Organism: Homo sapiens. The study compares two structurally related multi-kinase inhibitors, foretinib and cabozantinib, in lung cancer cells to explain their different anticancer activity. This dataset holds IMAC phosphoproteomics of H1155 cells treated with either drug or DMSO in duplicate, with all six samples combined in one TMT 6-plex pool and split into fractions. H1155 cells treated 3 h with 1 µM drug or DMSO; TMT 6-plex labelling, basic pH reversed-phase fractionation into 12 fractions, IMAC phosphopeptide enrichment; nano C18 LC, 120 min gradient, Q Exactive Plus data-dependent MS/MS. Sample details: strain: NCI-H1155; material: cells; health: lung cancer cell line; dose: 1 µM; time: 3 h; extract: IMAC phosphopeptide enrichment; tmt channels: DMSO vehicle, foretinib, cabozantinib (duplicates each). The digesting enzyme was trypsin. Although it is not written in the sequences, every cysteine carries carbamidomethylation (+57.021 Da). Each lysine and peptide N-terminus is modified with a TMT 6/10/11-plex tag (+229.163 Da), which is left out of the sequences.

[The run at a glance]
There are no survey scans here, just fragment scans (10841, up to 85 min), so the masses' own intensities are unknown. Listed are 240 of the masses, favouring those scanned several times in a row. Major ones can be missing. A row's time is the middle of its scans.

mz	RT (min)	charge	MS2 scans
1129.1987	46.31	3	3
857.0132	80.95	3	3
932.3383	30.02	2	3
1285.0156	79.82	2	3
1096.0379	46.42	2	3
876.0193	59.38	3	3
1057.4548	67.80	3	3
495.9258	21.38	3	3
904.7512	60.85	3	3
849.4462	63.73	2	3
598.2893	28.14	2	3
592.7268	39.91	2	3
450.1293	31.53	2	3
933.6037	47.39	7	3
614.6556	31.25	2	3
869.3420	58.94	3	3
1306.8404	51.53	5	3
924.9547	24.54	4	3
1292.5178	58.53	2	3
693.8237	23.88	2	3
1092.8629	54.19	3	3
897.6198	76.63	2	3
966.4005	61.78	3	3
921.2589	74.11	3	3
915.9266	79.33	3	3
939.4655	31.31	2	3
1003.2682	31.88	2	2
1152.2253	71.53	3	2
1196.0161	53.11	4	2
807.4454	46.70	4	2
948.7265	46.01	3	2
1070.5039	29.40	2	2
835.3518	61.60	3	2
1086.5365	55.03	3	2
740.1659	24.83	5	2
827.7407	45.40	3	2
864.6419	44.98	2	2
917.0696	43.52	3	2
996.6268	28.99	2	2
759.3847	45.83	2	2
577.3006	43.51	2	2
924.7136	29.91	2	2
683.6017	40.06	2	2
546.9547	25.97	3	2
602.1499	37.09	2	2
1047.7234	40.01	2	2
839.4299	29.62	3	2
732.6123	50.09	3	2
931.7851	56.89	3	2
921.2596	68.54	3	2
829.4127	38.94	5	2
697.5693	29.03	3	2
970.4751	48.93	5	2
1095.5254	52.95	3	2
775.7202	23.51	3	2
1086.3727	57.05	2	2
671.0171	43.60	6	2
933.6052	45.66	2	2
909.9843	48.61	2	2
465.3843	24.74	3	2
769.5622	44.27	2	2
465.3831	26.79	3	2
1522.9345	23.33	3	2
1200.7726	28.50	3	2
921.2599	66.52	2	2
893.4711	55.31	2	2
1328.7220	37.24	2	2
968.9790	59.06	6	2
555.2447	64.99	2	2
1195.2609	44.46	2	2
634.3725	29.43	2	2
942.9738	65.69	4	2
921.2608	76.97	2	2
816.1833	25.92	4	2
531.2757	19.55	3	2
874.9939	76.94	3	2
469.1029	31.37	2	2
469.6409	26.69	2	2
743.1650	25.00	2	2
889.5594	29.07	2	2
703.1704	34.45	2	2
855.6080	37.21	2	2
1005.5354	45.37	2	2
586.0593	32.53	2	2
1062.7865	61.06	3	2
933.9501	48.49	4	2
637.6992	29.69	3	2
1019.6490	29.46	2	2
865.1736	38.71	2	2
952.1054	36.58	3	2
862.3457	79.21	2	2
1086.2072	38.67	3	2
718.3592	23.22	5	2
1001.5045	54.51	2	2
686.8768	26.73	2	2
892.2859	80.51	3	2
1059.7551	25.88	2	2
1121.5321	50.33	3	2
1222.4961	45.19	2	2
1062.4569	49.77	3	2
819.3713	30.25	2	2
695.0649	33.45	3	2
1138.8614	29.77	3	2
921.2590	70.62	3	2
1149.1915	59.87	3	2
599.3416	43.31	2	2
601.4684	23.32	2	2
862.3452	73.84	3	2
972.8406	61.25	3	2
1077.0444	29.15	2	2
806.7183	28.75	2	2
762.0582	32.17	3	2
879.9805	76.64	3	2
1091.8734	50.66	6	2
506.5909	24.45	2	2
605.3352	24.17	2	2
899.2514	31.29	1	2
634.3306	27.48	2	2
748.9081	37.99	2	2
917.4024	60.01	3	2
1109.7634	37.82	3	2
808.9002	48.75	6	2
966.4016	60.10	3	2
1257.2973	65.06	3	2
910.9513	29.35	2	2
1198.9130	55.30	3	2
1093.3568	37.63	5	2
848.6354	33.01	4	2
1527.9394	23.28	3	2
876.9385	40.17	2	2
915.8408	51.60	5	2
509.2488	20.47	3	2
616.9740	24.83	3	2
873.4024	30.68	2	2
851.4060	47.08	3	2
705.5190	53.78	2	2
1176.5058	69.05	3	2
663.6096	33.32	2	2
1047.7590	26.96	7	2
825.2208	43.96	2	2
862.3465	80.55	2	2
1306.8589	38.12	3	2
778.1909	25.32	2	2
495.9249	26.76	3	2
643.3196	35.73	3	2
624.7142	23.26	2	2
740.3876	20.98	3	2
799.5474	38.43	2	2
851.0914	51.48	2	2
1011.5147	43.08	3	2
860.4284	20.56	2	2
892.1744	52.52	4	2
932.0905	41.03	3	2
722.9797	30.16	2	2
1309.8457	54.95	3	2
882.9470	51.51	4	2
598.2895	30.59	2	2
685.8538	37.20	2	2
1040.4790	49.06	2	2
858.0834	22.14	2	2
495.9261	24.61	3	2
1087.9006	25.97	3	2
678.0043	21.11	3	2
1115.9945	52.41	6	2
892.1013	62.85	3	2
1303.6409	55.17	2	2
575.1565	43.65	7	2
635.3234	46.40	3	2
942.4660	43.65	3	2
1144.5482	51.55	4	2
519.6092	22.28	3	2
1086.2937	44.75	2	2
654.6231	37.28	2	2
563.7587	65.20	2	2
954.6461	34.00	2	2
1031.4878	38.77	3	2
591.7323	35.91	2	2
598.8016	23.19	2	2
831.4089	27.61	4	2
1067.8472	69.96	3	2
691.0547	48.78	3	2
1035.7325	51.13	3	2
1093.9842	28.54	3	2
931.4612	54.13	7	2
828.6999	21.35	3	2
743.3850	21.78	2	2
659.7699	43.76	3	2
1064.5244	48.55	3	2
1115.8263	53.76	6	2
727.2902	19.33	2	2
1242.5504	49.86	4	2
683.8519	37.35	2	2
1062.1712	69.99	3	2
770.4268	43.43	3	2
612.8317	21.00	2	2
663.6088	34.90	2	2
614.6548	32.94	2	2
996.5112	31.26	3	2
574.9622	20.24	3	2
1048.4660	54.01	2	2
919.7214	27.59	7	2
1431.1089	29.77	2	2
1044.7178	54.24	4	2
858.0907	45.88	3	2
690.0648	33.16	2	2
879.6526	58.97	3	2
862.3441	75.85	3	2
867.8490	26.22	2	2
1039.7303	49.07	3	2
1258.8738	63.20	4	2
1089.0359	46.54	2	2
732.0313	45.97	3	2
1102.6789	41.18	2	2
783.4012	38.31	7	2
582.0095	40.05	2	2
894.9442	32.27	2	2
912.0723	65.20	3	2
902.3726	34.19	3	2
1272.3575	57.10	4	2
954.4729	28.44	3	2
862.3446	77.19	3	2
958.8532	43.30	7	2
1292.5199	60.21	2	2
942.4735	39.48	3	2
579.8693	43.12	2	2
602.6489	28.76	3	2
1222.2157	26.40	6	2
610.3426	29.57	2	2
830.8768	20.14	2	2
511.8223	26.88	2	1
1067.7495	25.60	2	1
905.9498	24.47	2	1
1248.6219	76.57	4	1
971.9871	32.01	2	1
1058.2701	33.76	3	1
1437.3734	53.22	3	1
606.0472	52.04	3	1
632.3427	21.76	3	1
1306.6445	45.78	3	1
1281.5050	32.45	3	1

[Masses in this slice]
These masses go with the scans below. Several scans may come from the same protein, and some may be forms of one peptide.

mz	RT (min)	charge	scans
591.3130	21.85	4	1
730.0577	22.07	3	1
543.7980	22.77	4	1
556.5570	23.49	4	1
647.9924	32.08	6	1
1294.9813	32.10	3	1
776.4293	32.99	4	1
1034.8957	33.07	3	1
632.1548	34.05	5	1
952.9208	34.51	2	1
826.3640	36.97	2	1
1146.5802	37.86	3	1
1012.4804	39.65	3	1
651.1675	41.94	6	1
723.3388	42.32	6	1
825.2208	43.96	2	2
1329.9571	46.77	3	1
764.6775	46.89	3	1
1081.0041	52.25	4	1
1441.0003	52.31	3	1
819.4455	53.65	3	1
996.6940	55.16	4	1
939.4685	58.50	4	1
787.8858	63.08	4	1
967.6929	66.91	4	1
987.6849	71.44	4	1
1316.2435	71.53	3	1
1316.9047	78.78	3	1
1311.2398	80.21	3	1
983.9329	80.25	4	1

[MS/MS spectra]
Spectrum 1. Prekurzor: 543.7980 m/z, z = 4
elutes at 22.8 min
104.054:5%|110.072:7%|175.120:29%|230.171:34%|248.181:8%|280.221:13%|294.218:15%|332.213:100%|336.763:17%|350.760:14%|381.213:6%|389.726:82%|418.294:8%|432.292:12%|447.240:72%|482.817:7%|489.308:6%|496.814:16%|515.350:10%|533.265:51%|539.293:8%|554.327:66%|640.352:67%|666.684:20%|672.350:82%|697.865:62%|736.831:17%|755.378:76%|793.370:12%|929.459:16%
Peak identities:
mz,ion
175.12,y1
332.21,y3++
389.73,y4++
447.24,y5++
533.27,y7++
736.83,y10++
793.37,y11++
294.22,b1++
350.76,b2++
432.29,b3++
496.81,b4++
554.33,b5++
640.35,b7++
697.87,b8++
755.38,b9++
666.68,b11+++
515.35,y2-NH3
381.21,y4-NH3++
539.29,parent-H2O++++
489.31,internal MK
104.05,imm M
230.17,intact tag
Sequence: KIYEDGDDDMKR
Confidence: 99%
From: Calcyclin-binding protein (CACYBP, Q9HB71)

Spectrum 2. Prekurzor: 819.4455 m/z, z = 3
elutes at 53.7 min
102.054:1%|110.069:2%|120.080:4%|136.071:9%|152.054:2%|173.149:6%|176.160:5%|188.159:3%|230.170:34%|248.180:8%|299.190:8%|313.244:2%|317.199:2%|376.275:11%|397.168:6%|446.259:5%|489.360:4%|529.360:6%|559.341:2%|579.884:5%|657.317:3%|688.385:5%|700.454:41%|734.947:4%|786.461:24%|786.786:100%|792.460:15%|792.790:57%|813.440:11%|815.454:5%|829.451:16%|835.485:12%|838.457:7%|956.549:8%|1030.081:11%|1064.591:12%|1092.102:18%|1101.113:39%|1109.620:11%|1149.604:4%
Peak identities:
mz,ion
376.28,y1
489.36,y2
700.45,y4
529.36,y5++
579.88,y6++
734.95,y8++
835.49,y10++
956.55,y12++
1030.08,y13++
397.17,b1
657.32,b3
446.26,b2-H3PO4
559.34,b3-H3PO4
688.39,b4-H3PO4
829.45,b10-H3PO4++
813.44,parent-NH3+++
102.05,imm E
120.08,imm F
230.17,intact tag
Sequence: S(+79.97)FLESNYFTKPNLK as its M+1 isotope
Confidence: 99%
From: Zinc finger C3H1 domain-containing protein (ZFC3H1, O60293)

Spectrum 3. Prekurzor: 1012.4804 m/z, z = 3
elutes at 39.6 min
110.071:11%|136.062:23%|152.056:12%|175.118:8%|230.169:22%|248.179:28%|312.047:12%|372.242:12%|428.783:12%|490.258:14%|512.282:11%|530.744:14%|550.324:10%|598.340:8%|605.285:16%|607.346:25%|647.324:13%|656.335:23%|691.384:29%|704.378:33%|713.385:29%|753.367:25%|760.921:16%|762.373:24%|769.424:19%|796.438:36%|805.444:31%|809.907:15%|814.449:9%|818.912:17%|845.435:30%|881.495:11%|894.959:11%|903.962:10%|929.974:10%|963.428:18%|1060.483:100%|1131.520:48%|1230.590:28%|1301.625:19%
Peak identities:
mz,ion
175.12,y1
490.26,y4
605.29,y5
963.43,y9
1060.48,y10
530.74,y10++
1131.52,y11
1230.59,y12
1301.63,y13
372.24,b3-H3PO4++
428.78,b4-H3PO4++
512.28,b5-H3PO4++
656.34,b8-H3PO4++
762.37,b10-H3PO4++
818.91,b11-H3PO4++
903.96,b13-H3PO4++
230.17,intact tag
Sequence: S(+79.97)KSIS(+79.97)SSNPDLAVAPGSVDDEVSR
Confidence: 55%
Also possible: SKS(+79.97)IS(+79.97)SSNPDLAVAPGSVDDEVSR 30%
From: Dedicator of cytokinesis protein 6 (DOCK6, Q96HP0)

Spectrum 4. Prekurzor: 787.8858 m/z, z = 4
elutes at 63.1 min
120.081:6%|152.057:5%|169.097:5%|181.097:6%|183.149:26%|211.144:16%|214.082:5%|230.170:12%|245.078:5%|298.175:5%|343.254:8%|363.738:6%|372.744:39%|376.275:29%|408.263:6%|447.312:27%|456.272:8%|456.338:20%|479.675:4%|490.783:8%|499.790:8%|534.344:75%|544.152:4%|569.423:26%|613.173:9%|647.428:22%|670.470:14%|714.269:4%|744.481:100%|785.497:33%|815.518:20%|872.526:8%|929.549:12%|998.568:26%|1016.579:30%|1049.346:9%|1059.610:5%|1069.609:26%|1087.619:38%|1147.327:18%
Peak identities:
mz,ion
376.28,y1
447.31,y2
534.34,y3
647.43,y4
744.48,y5
372.74,y5++
815.52,y6
408.26,y6++
343.25,b1
456.34,b2
569.42,b3
670.47,b4
785.50,b5
872.53,b6
929.55,b7
1016.58,b8
1087.62,b9
363.74,y5-H2O++
998.57,b8-H2O
1069.61,b9-H2O
169.10,internal AP
183.15,internal PL-CO
211.14,internal PL
245.08,internal DE
298.18,internal PLS
120.08,imm F
230.17,intact tag
Sequence: LILTDSGSAPTFCS(+79.97)DDEDVAPLSAK as its M+1 isotope
Confidence: 75%
Also possible: LILTDSGSAPT(+79.97)FCSDDEDVAPLSAK as its M+1 isotope 25%
From: Protein FAM193A (FAM193A, P78312)

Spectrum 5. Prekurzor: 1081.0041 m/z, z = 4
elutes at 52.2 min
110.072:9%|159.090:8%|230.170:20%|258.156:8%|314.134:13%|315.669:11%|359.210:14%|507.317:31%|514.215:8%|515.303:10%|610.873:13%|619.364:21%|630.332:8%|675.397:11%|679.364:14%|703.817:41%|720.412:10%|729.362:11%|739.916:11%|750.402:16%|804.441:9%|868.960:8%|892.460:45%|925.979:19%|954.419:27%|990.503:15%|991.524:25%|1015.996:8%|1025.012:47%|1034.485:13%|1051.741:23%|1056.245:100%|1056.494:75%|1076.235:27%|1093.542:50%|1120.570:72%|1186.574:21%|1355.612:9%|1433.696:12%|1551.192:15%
Peak identities:
mz,ion
507.32,y2
679.36,y4
750.40,y5
610.87,y7++
675.40,y8++
739.92,y9++
804.44,y10++
868.96,y11++
925.98,y12++
990.50,y13++
359.21,b1
619.36,b3
720.41,b4
892.46,b6
991.52,b7
1120.57,b8
1433.70,b11
1025.01,y14-H3PO4++
1093.54,y15-H3PO4++
1186.57,y16-H3PO4++
1076.24,parent-NH3++++
314.13,internal PTD
514.22,internal PTDAE
110.07,imm H
159.09,imm W
230.17,intact tag
Sequence: EFITGDVEPTDAESEWHS(+79.97)ENEEEEKLAGDMK as its M+2 isotope
Confidence: 95%
From: Nucleosome assembly protein 1-like 4 (NAP1L4, Q99733)

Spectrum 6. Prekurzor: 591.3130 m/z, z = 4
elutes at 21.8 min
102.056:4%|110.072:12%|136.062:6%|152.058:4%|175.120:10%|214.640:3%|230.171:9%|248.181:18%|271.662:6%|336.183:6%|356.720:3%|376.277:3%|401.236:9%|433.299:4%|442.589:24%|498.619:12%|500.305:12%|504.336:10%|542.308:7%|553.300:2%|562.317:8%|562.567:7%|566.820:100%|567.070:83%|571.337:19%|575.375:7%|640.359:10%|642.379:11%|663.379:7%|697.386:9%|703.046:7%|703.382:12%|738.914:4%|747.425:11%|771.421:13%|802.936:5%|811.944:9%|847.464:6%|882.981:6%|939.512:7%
Peak identities:
mz,ion
175.12,y1
214.64,y3++
271.66,y4++
336.18,y5++
663.38,y9++
442.59,y9+++
401.24,b2
500.31,b3
571.34,b4
642.38,b5
771.42,b6
747.43,y11-H3PO4++
811.94,y12-H3PO4++
847.46,y13-H3PO4++
882.98,y14-H3PO4++
939.51,b8-H3PO4
566.82,parent-H3PO4++++
102.06,imm E
230.17,intact tag
567.07,parent-H3PO4++++ M+1
Sequence: NGVAAEVS(+79.97)PAKEENPRR
Confidence: 99%
From: HIRA-interacting protein 3 (HIRIP3, Q9BW71)

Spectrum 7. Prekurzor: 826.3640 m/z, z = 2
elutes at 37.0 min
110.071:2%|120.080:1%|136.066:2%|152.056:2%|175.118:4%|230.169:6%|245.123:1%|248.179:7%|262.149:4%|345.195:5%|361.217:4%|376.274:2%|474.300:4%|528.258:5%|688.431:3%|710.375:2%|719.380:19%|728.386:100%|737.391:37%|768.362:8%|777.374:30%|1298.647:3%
Peak identities:
mz,ion
175.12,y1
262.15,y2
361.22,y3
474.30,y4
688.43,y6
345.20,b1
245.12,y2-NH3
528.26,b4-H3PO4
777.37,parent-H3PO4++
230.17,intact tag
Sequence: DGGS(+79.97)GNS(+79.97)TIIVSR
Confidence: 95%
From: E3 ubiquitin-protein ligase HUWE1 (HUWE1, Q7Z6Z7)

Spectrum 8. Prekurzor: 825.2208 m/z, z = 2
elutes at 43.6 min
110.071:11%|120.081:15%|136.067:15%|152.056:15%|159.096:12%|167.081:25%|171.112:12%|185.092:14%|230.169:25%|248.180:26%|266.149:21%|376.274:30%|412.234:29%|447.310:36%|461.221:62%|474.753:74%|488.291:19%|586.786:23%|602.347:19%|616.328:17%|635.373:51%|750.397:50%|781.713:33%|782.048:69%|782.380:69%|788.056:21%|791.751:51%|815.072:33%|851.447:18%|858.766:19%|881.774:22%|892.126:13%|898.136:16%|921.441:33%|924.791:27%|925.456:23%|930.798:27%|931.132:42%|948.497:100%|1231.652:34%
Peak identities: -
Sequence: unidentified

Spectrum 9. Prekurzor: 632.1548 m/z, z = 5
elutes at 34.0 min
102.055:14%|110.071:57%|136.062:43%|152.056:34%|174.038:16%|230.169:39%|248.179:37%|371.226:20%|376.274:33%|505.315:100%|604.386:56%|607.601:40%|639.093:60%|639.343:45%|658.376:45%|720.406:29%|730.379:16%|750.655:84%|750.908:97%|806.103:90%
Peak identities:
mz,ion
376.27,y1
505.32,y2
604.39,y3
371.23,y4++
730.38,b4
658.38,b7++
720.41,b12+++
806.10,b14+++
102.06,imm E
110.07,imm H
230.17,intact tag
Sequence: LEEEEKVVEEEKQEHVEK
Confidence: 90%
From: Microtubule-actin cross-linking factor 1, isoforms 1/2/3/4/5 (MACF1, Q9UPN3)

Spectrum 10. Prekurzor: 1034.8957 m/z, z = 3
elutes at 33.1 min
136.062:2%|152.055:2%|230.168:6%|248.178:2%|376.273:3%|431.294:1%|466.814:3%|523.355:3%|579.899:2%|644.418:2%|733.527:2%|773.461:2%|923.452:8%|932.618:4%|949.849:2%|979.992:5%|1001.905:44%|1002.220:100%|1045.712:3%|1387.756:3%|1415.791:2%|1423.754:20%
Peak identities:
mz,ion
376.27,y1
733.53,y2
431.29,y3++
932.62,y4
466.81,y4++
1045.71,y5
523.36,y5++
579.90,y6++
644.42,y7++
773.46,y9++
923.45,b12-H3PO4++
979.99,b13-H3PO4++
1001.91,parent-H3PO4+++
230.17,intact tag
Sequence: SLKES(+79.97)EQESEEEILAQKK as its M+1 isotope
Confidence: 35%
Also possible: SLKESEQES(+79.97)EEEILAQKK as its M+1 isotope 30%; S(+79.97)LKESEQESEEEILAQKK as its M+1 isotope 20%
From: HIRA-interacting protein 3 (HIRIP3, Q9BW71)

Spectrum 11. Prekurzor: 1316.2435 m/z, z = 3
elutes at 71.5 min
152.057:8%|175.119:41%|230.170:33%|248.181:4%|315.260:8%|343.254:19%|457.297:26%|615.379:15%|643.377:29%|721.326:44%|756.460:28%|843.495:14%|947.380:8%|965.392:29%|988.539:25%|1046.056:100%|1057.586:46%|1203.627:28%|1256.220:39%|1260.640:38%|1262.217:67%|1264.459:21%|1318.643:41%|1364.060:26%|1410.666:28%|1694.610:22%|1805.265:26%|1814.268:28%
Peak identities:
mz,ion
175.12,y1
343.25,b1
457.30,b2
643.38,b3
756.46,b4
843.50,b5
1057.59,b7
988.54,b12++
1046.06,b13++
1203.63,b15++
1318.64,b17++
721.33,y6-CH4SO
965.39,y8-CH4SO
1410.67,b19-H3PO4++
315.26,a1
615.38,a3
230.17,intact tag
Sequence: LNWLSVDFNNWKDWEDDS(+79.97)DEDM(+15.99)SNFDR
Confidence: 55%
Also possible: LNWLSVDFNNWKDWEDDSDEDM(+15.99)S(+79.97)NFDR 35%
From: Prostaglandin E synthase 3 (PTGES3, Q15185)

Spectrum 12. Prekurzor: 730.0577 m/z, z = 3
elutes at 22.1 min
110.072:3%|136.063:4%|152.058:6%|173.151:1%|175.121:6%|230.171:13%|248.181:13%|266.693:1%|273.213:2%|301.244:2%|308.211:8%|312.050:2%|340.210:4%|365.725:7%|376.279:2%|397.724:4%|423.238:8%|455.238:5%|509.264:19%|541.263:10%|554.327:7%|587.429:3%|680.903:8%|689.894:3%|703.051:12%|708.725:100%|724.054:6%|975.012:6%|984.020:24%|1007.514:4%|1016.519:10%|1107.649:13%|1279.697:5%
Compared with scan 1, this peptide measures about 15.99 Da heavier. The peaks in common include that scan's b5++ and y1. Shifted by that mass, divided by the ion's charge: that scan's y3++ to 340.21, y4++ to 397.72, y5++ to 455.24, y7++ to 541.26.
Peak identities:
mz,ion
175.12,y1
266.69,y2++
340.21,y3++
397.72,y4++
455.24,y5++
541.26,y7++
587.43,b1
1107.65,b5
554.33,b5++
1279.70,b7
308.21,y3-CH4SO++
365.73,y4-CH4SO++
423.24,y5-CH4SO++
509.26,y7-CH4SO++
708.73,parent-CH4SO+++
724.05,parent-H2O+++
230.17,intact tag
Sequence: KIYEDGDDDM(+15.99)KR
Confidence: 99%
From: Calcyclin-binding protein (CACYBP, Q9HB71)

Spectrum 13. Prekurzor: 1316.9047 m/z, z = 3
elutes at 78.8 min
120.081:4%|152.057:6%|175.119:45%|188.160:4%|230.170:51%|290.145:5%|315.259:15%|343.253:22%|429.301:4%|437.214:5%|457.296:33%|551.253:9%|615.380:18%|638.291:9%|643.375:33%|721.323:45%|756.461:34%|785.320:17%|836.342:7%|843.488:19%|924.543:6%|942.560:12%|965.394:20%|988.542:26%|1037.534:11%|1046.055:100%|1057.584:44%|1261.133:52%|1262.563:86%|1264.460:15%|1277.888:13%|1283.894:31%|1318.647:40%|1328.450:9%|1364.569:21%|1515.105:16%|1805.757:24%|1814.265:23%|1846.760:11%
Peak identities:
mz,ion
175.12,y1
290.15,y2
437.21,y3
551.25,y4
638.29,y5
785.32,y6
343.25,b1
457.30,b2
643.38,b3
756.46,b4
843.49,b5
942.56,b6
1057.58,b7
988.54,b12++
1046.06,b13++
1261.13,b16++
1318.65,b17++
721.32,y6-CH4SO
965.39,y8-CH4SO
1328.45,y11-H3PO4
924.54,b6-H2O
1037.53,b13-NH3++
315.26,a1
429.30,a2
615.38,a3
120.08,imm F
230.17,intact tag
Sequence: LNWLSVDFNNWKDWEDDS(+79.97)DEDM(+15.99)SNFDR as its M+2 isotope
Confidence: 95%
From: Prostaglandin E synthase 3 (PTGES3, Q15185)

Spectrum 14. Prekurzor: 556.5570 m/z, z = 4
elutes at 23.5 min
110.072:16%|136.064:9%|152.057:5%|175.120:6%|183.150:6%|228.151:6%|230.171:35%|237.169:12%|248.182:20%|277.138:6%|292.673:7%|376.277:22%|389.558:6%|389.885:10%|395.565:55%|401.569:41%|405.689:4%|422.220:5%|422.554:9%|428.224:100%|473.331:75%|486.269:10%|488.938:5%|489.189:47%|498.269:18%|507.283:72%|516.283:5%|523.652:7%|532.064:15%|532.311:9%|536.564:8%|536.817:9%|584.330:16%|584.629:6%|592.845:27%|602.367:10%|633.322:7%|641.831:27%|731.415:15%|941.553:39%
Peak identities:
mz,ion
376.28,y1
473.33,y2
237.17,y2++
602.37,y3
731.42,y4
941.55,y6
277.14,b2++
405.69,b4++
389.89,b5+++
641.83,b6++
428.22,b6+++
498.27,b8+++
228.15,b2-H3PO4++
584.33,b3-H3PO4
292.67,b3-H3PO4++
592.85,b6-H3PO4++
633.32,b6-NH3++
532.06,parent-H3PO4++++
230.17,intact tag
532.31,parent-H3PO4++++ M+1
Sequence: RS(+79.97)EQKDPLEEPK
Confidence: 99%
From: Ubiquitin carboxyl-terminal hydrolase 42 (USP42, Q9H9J4)

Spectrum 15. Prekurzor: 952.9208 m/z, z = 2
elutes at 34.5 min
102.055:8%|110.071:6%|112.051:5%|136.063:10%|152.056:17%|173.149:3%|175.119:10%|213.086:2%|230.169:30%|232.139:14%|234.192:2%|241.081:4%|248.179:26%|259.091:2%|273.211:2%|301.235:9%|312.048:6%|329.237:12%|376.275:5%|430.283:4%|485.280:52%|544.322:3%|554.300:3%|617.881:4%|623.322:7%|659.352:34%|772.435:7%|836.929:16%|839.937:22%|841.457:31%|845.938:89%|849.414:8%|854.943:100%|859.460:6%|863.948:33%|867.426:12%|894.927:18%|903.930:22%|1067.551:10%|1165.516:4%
Peak identities:
mz,ion
175.12,y1
232.14,y2
485.28,y5
329.24,b1
430.28,b2
544.32,b3
659.35,b4
772.44,b5
1165.52,b8
554.30,y6-H3PO4
867.43,y9-H3PO4
841.46,b6-H3PO4
1067.55,b8-H3PO4
102.06,imm E
230.17,intact tag
Sequence: VTNDIS(+79.97)PESS(+79.97)PGVGR as its M+1 isotope
Confidence: 95%
From: Pericentriolar material 1 protein (PCM1, Q15154)

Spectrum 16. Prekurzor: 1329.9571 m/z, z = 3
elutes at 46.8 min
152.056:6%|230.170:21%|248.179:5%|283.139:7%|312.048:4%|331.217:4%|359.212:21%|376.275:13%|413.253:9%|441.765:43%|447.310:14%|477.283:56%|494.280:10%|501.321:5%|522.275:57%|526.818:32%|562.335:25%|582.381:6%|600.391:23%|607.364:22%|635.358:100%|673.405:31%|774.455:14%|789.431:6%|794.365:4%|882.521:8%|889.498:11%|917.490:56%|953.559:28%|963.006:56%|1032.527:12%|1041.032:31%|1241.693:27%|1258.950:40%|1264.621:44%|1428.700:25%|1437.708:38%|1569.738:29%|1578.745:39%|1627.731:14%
Peak identities:
mz,ion
376.28,y1
447.31,y2
673.41,y4
774.46,y5
1241.69,y10
359.21,b1
522.28,b2
635.36,b3
789.43,b5
917.49,b6
331.22,a1
494.28,a2
607.36,a3
889.50,a6
283.14,internal PGQ
230.17,intact tag
Sequence: EYIPGQPPLS(+79.97)QSSDSS(+79.97)PTRNSEPAGLETPEAK
Confidence: 10%
Also possible: EYIPGQPPLSQSSDS(+79.97)S(+79.97)PTRNSEPAGLETPEAK 10%; EYIPGQPPLSQSS(+79.97)DSS(+79.97)PTRNSEPAGLETPEAK 5%; EYIPGQPPLSQSSDSS(+79.97)PTRNS(+79.97)EPAGLETPEAK 5%
From: Bifunctional glutamate/proline--tRNA ligase (EPRS1, P07814), if the peptide is right

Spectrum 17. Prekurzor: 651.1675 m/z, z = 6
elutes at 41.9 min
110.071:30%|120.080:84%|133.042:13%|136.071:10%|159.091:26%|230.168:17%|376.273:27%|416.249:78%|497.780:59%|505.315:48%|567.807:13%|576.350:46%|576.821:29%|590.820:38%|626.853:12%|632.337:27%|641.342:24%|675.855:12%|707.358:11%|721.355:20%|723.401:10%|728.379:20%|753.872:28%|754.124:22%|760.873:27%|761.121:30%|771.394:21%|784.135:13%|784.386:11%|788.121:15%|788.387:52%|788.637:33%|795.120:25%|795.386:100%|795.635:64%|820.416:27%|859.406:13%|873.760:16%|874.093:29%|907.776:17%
Peak identities:
mz,ion
376.27,y1
505.32,y2
576.35,y3
728.38,y16+++
771.39,y17+++
820.42,y18+++
873.76,y19+++
416.25,b3++
497.78,b4++
590.82,b5++
641.34,b6++
721.36,b7++
859.41,b9++
632.34,b6-H2O++
110.07,imm H
120.08,imm F
133.04,imm C(cam)
159.09,imm W
230.17,intact tag
874.09,y19+++ M+1
Sequence: EKDYWTCFEVNEREEAERPLHFAEK as its M+2 isotope
Confidence: 85%
Also possible: EKDYWTCFEVN(+0.98)EREEAERPLHFAEK as its M+1 isotope 5%
From: Arf-GAP with Rho-GAP domain, ANK repeat and PH domain-containing protein 1 (ARAP1, Q96P48)

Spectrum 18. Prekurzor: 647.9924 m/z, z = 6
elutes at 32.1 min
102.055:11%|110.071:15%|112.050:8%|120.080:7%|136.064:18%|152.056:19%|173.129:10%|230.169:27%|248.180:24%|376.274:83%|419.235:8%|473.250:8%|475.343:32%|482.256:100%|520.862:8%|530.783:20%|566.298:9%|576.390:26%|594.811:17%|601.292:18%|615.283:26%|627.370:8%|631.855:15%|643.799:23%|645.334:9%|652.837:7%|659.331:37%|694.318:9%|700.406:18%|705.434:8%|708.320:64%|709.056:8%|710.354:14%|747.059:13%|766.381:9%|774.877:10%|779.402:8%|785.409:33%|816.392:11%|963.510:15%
Peak identities:
mz,ion
376.27,y1
475.34,y2
576.39,y3
705.43,y4
627.37,y10+++
747.06,y13+++
785.41,y14+++
700.41,b4
419.24,b5++
615.28,b9++
643.80,b10++
708.32,b11++
963.51,b7-H3PO4
482.26,b7-H3PO4++
530.78,b8-H3PO4++
566.30,b9-H3PO4++
594.81,b10-H3PO4++
659.33,b11-H3PO4++
102.06,imm E
110.07,imm H
230.17,intact tag
Sequence: ILEDHGS(+79.97)PAGEIDDEDKDKDETETVK as its M+1 isotope
Confidence: 99%
From: Pericentriolar material 1 protein (PCM1, Q15154)

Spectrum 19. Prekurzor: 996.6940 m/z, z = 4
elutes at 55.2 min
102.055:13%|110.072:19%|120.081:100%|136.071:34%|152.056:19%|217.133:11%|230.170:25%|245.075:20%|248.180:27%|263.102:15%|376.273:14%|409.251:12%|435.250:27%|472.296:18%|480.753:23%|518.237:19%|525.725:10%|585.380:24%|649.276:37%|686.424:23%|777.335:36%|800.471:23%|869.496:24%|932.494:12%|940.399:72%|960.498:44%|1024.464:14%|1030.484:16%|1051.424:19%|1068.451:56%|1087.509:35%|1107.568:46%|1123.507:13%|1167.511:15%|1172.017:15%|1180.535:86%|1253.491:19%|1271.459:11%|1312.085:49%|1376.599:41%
Peak identities:
mz,ion
472.30,b2
585.38,b3
686.42,b4
800.47,b5
960.50,b6
1107.57,b7
1087.51,b16++
1180.54,b18++
518.24,y4-CH4SO
649.28,y5-CH4SO
777.34,y6-CH4SO
940.40,y7-CH4SO
1068.45,y8-CH4SO
1172.02,b18-NH3++
102.06,imm E
110.07,imm H
120.08,imm F
230.17,intact tag
Sequence: LEITNCFPFPQHTEDDADFDEVQYQMEM(+15.99)MR as its M+2 isotope
Confidence: 30%
Also possible: LEITNCFPFPQHTEDDADFDEVQYQMEMM(+15.99)R as its M+2 isotope 25%; LEITNCFPFPQHTEDDADFDEVQYQM(+15.99)EMMR as its M+2 isotope 25%
From: Eukaryotic translation initiation factor 3 subunit H (EIF3H, O15372)

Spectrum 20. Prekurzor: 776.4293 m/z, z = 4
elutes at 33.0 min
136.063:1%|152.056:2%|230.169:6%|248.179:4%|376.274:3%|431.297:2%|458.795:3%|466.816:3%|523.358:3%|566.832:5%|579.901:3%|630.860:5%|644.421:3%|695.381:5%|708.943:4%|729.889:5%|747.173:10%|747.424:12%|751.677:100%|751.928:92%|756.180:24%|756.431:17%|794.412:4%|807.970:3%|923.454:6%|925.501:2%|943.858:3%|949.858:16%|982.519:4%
Peak identities:
mz,ion
376.27,y1
431.30,y3++
466.82,y4++
523.36,y5++
579.90,y6++
644.42,y7++
708.94,y8++
458.80,b4++
566.83,b6++
630.86,b7++
695.38,b8++
807.97,y10-H3PO4++
729.89,b9-H3PO4++
794.41,b10-H3PO4++
923.45,b12-H3PO4++
751.68,parent-H3PO4++++
230.17,intact tag
751.93,parent-H3PO4++++ M+1
Sequence: SLKESEQES(+79.97)EEEILAQKK as its M+1 isotope
Confidence: 99%
From: HIRA-interacting protein 3 (HIRIP3, Q9BW71)

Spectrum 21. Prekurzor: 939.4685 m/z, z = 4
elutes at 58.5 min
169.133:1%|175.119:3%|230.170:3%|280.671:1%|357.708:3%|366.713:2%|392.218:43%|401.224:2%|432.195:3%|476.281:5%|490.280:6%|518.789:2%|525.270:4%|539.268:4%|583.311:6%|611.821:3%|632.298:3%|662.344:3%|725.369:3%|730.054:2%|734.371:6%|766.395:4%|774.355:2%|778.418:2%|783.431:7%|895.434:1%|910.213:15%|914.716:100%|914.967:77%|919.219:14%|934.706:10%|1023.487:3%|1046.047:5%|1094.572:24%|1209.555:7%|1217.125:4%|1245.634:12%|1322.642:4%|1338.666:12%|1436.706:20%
Peak identities:
mz,ion
175.12,y1
490.28,y4
766.40,y6
895.43,y7
1023.49,y8
1209.56,y10
1322.64,y11
1046.05,y15++
1094.57,y16++
730.05,y16+++
1217.13,y19++
1245.63,y20++
1338.67,y22++
280.67,b3++
357.71,b5++
539.27,b8++
632.30,b10++
783.43,b6-H3PO4
392.22,b6-H3PO4++
518.79,b9-H3PO4++
583.31,b10-H3PO4++
611.82,b11-H3PO4++
662.34,b12-H3PO4++
734.37,b14-H3PO4++
774.36,b14-H2O++
934.71,parent-NH3++++
230.17,intact tag
Sequence: SRSPGS(+79.97)PVGEGTGSPPKWQIGEQEFEALMR as its M+2 isotope
Confidence: 95%
From: Alpha-adducin (ADD1, P35611)

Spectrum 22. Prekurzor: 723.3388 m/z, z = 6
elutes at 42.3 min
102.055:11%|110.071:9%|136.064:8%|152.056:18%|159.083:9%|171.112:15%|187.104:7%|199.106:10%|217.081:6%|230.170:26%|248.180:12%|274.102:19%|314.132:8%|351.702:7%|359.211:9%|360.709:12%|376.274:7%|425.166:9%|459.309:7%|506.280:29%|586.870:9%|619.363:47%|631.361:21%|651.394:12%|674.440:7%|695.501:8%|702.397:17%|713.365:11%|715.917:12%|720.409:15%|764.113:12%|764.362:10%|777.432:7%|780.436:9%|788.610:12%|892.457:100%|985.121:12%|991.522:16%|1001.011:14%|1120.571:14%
Peak identities:
mz,ion
376.27,y1
359.21,b1
506.28,b2
619.36,b3
720.41,b4
777.43,b5
892.46,b6
991.52,b7
1120.57,b8
459.31,y2-CH4SO
631.36,y4-CH4SO
702.40,b4-H2O
171.11,internal PT-CO
199.11,internal PT
217.08,internal TD
274.10,internal TGD
314.13,internal PTD
102.06,imm E
110.07,imm H
230.17,intact tag
Sequence: EFITGDVEPTDAES(+79.97)EWHSENEEEEKLAGDM(+15.99)K
Confidence: 35%
Also possible: EFITGDVEPTDAESEWHS(+79.97)ENEEEEKLAGDM(+15.99)K 35%; EFITGDVEPT(+79.97)DAESEWHSENEEEEKLAGDM(+15.99)K 15%
From: Nucleosome assembly protein 1-like 4 (NAP1L4, Q99733)

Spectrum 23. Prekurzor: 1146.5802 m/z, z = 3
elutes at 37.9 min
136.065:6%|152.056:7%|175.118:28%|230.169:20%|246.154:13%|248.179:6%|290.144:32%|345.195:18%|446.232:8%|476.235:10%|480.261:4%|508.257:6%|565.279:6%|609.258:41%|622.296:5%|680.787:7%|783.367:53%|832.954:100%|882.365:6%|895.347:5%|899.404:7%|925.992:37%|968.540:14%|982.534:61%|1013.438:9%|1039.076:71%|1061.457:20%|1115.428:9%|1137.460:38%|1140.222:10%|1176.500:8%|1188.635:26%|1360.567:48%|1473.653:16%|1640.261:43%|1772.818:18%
Peak identities:
mz,ion
175.12,y1
246.15,y2
446.23,y4
783.37,y7
1061.46,y9
1360.57,y12
680.79,y12++
1473.65,y13
1772.82,y15
476.24,b2
832.95,b8++
925.99,b9++
982.53,b10++
1039.08,b11++
1188.64,b14++
230.17,intact tag
Sequence: MDKEETKDWILPSDYDHAEAEAR as its M+1 isotope
Confidence: 98%
From: Calumenin (CALU, O43852)

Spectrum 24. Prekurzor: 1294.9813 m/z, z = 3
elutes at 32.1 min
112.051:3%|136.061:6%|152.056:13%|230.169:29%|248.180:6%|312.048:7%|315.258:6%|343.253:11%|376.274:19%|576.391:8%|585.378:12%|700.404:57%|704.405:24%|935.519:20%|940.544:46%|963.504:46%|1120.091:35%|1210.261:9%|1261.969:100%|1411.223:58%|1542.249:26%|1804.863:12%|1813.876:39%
Peak identities:
mz,ion
376.27,y1
576.39,y3
935.52,y6
704.41,y8++
940.54,y10++
1120.09,y13++
1411.22,y19++
343.25,b1
585.38,b3
700.40,b4
963.50,b7-H3PO4
315.26,a1
230.17,intact tag
Sequence: ILEDHGS(+79.97)PAGEIDDEDKDKDETETVK as its M+1 isotope
Confidence: 90%
From: Pericentriolar material 1 protein (PCM1, Q15154)

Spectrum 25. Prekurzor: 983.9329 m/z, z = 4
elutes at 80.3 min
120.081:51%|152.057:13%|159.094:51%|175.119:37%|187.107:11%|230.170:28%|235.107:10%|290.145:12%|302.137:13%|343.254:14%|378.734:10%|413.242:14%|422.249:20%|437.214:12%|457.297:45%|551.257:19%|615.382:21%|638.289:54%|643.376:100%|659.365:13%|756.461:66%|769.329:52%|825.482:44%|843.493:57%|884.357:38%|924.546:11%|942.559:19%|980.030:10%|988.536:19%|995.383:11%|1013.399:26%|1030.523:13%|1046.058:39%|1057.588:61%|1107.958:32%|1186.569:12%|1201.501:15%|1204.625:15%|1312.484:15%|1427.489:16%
Peak identities:
mz,ion
175.12,y1
290.15,y2
437.21,y3
551.26,y4
638.29,y5
769.33,y6
884.36,y7
1013.40,y8
343.25,b1
457.30,b2
643.38,b3
756.46,b4
843.49,b5
942.56,b6
1057.59,b7
988.54,b12++
1046.06,b13++
995.38,y8-H2O
1312.48,y11-H3PO4
1427.49,y12-H3PO4
1107.96,y16-H3PO4++
825.48,b5-H2O
924.55,b6-H2O
980.03,b12-NH3++
615.38,a3
187.11,internal SV
302.14,internal SVD
120.08,imm F
159.09,imm W
230.17,intact tag
Sequence: LNWLSVDFNNWKDWEDDS(+79.97)DEDMSNFDR as its M+2 isotope
Confidence: 99%
From: Prostaglandin E synthase 3 (PTGES3, Q15185)

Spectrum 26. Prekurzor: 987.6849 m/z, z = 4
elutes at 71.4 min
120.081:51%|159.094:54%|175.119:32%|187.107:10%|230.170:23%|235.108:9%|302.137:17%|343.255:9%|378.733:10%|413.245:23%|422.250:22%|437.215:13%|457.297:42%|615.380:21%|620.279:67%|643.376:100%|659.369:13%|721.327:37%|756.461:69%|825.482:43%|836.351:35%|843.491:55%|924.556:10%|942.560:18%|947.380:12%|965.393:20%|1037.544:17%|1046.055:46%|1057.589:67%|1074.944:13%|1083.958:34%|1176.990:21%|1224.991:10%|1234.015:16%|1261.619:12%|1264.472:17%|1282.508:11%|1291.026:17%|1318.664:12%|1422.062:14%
Peak identities:
mz,ion
175.12,y1
437.22,y3
343.26,b1
457.30,b2
643.38,b3
756.46,b4
843.49,b5
942.56,b6
1057.59,b7
1046.06,b13++
620.28,y5-H3PO4
825.48,b5-H2O
924.56,b6-H2O
1037.54,b13-NH3++
615.38,a3
187.11,internal SV
302.14,internal SVD
659.37,internal WKD
120.08,imm F
159.09,imm W
230.17,intact tag
Sequence: LNWLSVDFNNWKDWEDDSDEDM(+15.99)S(+79.97)NFDR as its M+1 isotope
Confidence: 80%
Also possible: LNWLSVDFNNWKDWEDDS(+79.97)DEDM(+15.99)SNFDR as its M+1 isotope 5%
From: Prostaglandin E synthase 3 (PTGES3, Q15185)

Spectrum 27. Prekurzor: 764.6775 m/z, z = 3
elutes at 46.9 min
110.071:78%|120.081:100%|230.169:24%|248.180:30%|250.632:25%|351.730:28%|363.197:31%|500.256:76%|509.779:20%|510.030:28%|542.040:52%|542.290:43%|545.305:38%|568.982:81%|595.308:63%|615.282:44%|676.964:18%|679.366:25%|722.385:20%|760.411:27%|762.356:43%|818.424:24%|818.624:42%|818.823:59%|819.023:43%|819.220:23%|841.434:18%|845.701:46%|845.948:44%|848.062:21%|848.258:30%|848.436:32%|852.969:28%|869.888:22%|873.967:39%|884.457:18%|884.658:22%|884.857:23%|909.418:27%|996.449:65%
Peak identities: -
Sequence: unassigned

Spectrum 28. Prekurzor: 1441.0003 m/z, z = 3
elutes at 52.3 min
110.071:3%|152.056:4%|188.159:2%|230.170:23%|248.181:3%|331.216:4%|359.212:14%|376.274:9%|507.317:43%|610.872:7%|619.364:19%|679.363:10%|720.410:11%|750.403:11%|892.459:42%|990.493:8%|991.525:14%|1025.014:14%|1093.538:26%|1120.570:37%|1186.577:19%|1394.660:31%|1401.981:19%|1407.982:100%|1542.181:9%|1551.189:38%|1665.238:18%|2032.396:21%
Peak identities:
mz,ion
376.27,y1
507.32,y2
679.36,y4
750.40,y5
610.87,y7++
990.49,y13++
359.21,b1
619.36,b3
720.41,b4
892.46,b6
991.53,b7
1120.57,b8
1025.01,y14-H3PO4++
1093.54,y15-H3PO4++
1186.58,y16-H3PO4++
1394.66,y20-H3PO4++
331.22,a1
110.07,imm H
230.17,intact tag
Sequence: EFITGDVEPTDAESEWHS(+79.97)ENEEEEKLAGDMK as its M+2 isotope
Confidence: 98%
From: Nucleosome assembly protein 1-like 4 (NAP1L4, Q99733)

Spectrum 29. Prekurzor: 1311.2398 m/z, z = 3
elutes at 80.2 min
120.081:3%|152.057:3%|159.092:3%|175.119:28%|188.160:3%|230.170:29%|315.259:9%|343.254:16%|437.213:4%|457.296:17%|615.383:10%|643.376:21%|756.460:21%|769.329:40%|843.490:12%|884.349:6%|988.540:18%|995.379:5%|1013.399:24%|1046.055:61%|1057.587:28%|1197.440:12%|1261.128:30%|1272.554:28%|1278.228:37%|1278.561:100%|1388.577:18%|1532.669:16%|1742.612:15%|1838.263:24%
Peak identities:
mz,ion
175.12,y1
437.21,y3
769.33,y6
884.35,y7
1013.40,y8
343.25,b1
457.30,b2
643.38,b3
756.46,b4
843.49,b5
1057.59,b7
988.54,b12++
1046.06,b13++
1261.13,b16++
995.38,y8-H2O
1197.44,y10-H3PO4
1742.61,y14-H3PO4
1388.58,y20-H3PO4++
315.26,a1
615.38,a3
120.08,imm F
159.09,imm W
230.17,intact tag
Sequence: LNWLSVDFNNWKDWEDDS(+79.97)DEDMSNFDR as its M+1 isotope
Confidence: 99%
From: Prostaglandin E synthase 3 (PTGES3, Q15185)

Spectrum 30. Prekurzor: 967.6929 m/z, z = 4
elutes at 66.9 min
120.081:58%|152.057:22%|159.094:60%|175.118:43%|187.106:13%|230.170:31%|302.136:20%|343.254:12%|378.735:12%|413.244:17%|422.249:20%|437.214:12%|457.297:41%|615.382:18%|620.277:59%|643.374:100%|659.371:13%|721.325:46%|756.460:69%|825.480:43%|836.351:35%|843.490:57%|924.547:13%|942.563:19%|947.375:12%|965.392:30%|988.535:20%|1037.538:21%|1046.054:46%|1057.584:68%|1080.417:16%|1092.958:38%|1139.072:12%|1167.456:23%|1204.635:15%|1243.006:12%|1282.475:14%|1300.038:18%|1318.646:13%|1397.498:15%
Peak identities:
mz,ion
175.12,y1
437.21,y3
343.25,b1
457.30,b2
643.37,b3
756.46,b4
843.49,b5
942.56,b6
1057.58,b7
988.54,b12++
1046.05,b13++
1318.65,b17++
620.28,y5-H2O
721.33,y6-CH4SO
836.35,y7-CH4SO
965.39,y8-CH4SO
1080.42,y9-CH4SO
1167.46,y10-CH4SO
1282.48,y11-CH4SO
1397.50,y12-CH4SO
825.48,b5-H2O
924.55,b6-H2O
1037.54,b13-NH3++
615.38,a3
187.11,internal SV
302.14,internal SVD
659.37,internal WKD
120.08,imm F
159.09,imm W
230.17,intact tag
Sequence: LNWLSVDFNNWKDWEDDSDEDM(+15.99)SNFDR as its M+1 isotope
Confidence: 85%
Also possible: LNWLSVDFNNWKDWEDDSDEDM(+15.99)SN(+0.98)FDR 10%
From: Prostaglandin E synthase 3 (PTGES3, Q15185)

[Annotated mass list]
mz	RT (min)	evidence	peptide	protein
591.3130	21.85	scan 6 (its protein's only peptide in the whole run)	NGVAAEVS(+79.97)PAKEENPRR	HIRIP3 (rests on one peptide)
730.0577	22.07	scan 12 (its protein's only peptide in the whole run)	KIYEDGDDDM(+15.99)KR	CACYBP (rests on one peptide)
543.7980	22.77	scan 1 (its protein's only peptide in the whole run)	KIYEDGDDDMKR	CACYBP (rests on one peptide)
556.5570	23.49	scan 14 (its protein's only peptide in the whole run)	RS(+79.97)EQKDPLEEPK	USP42 (rests on one peptide)
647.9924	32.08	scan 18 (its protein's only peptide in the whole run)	ILEDHGS(+79.97)PAGEIDDEDKDKDETETVK as its M+1 isotope	PCM1 (rests on one peptide)
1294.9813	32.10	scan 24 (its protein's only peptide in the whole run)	ILEDHGS(+79.97)PAGEIDDEDKDKDETETVK as its M+1 isotope	PCM1 (rests on one peptide)
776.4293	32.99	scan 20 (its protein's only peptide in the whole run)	SLKESEQES(+79.97)EEEILAQKK as its M+1 isotope	HIRIP3 (rests on one peptide)
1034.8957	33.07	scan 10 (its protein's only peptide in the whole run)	SLKES(+79.97)EQESEEEILAQKK as its M+1 isotope (site uncertain)	HIRIP3 (rests on one peptide)
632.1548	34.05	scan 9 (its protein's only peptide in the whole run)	LEEEEKVVEEEKQEHVEK	MACF1 (rests on one peptide)
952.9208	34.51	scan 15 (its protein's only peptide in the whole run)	VTNDIS(+79.97)PESS(+79.97)PGVGR as its M+1 isotope	PCM1 (rests on one peptide)
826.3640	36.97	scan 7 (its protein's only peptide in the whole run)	DGGS(+79.97)GNS(+79.97)TIIVSR	HUWE1 (rests on one peptide)
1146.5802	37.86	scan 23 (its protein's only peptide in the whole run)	MDKEETKDWILPSDYDHAEAEAR as its M+1 isotope	CALU (rests on one peptide)
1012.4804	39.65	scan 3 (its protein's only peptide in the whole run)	S(+79.97)KSIS(+79.97)SSNPDLAVAPGSVDDEVSR (site uncertain)	DOCK6 (rests on one peptide)
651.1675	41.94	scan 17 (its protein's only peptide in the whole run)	EKDYWTCFEVNEREEAERPLHFAEK as its M+2 isotope	ARAP1 (rests on one peptide)
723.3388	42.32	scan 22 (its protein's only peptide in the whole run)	EFITGDVEPTDAES(+79.97)EWHSENEEEEKLAGDM(+15.99)K (site uncertain)	NAP1L4 (rests on one peptide)
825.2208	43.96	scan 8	no label	-
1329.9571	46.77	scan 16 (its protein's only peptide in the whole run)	EYIPGQPPLS(+79.97)QSSDSS(+79.97)PTRNSEPAGLETPEAK (only a guess)	EPRS1, if the peptide is right (rests on one peptide)
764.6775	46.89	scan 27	no label	-
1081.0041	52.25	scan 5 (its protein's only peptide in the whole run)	EFITGDVEPTDAESEWHS(+79.97)ENEEEEKLAGDMK as its M+2 isotope	NAP1L4 (rests on one peptide)
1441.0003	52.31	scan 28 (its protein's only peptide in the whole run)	EFITGDVEPTDAESEWHS(+79.97)ENEEEEKLAGDMK as its M+2 isotope	NAP1L4 (rests on one peptide)
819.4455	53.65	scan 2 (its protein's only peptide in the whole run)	S(+79.97)FLESNYFTKPNLK as its M+1 isotope	ZFC3H1 (rests on one peptide)
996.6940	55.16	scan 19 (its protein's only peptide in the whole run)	LEITNCFPFPQHTEDDADFDEVQYQMEM(+15.99)MR as its M+2 isotope (site uncertain)	EIF3H (rests on one peptide)
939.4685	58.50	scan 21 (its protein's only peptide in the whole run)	SRSPGS(+79.97)PVGEGTGSPPKWQIGEQEFEALMR as its M+2 isotope	ADD1 (rests on one peptide)
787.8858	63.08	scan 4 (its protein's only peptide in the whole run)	LILTDSGSAPTFCS(+79.97)DDEDVAPLSAK as its M+1 isotope (site uncertain)	FAM193A (rests on one peptide)
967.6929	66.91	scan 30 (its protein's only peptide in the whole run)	LNWLSVDFNNWKDWEDDSDEDM(+15.99)SNFDR as its M+1 isotope	PTGES3 (rests on one peptide)
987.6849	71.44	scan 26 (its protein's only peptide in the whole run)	LNWLSVDFNNWKDWEDDSDEDM(+15.99)S(+79.97)NFDR as its M+1 isotope (site uncertain)	PTGES3 (rests on one peptide)
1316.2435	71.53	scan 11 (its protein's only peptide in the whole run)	LNWLSVDFNNWKDWEDDS(+79.97)DEDM(+15.99)SNFDR (site uncertain)	PTGES3 (rests on one peptide)
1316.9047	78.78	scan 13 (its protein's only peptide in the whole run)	LNWLSVDFNNWKDWEDDS(+79.97)DEDM(+15.99)SNFDR as its M+2 isotope	PTGES3 (rests on one peptide)
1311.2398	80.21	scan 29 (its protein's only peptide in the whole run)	LNWLSVDFNNWKDWEDDS(+79.97)DEDMSNFDR as its M+1 isotope	PTGES3 (rests on one peptide)
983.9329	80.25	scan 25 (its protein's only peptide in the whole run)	LNWLSVDFNNWKDWEDDS(+79.97)DEDMSNFDR as its M+2 isotope	PTGES3 (rests on one peptide)

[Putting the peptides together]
- Scans 6, 10 and 20: 2 peptides of HIRA-interacting protein 3 (HIRIP3, Q9BW71). These scans cover residues 118-134 and 219-236 of its 556 residues.
- Scans 15, 18 and 24: 2 peptides of Pericentriolar material 1 protein (PCM1, Q15154). These scans cover residues 60-74 and 1724-1749 of its 2024 residues.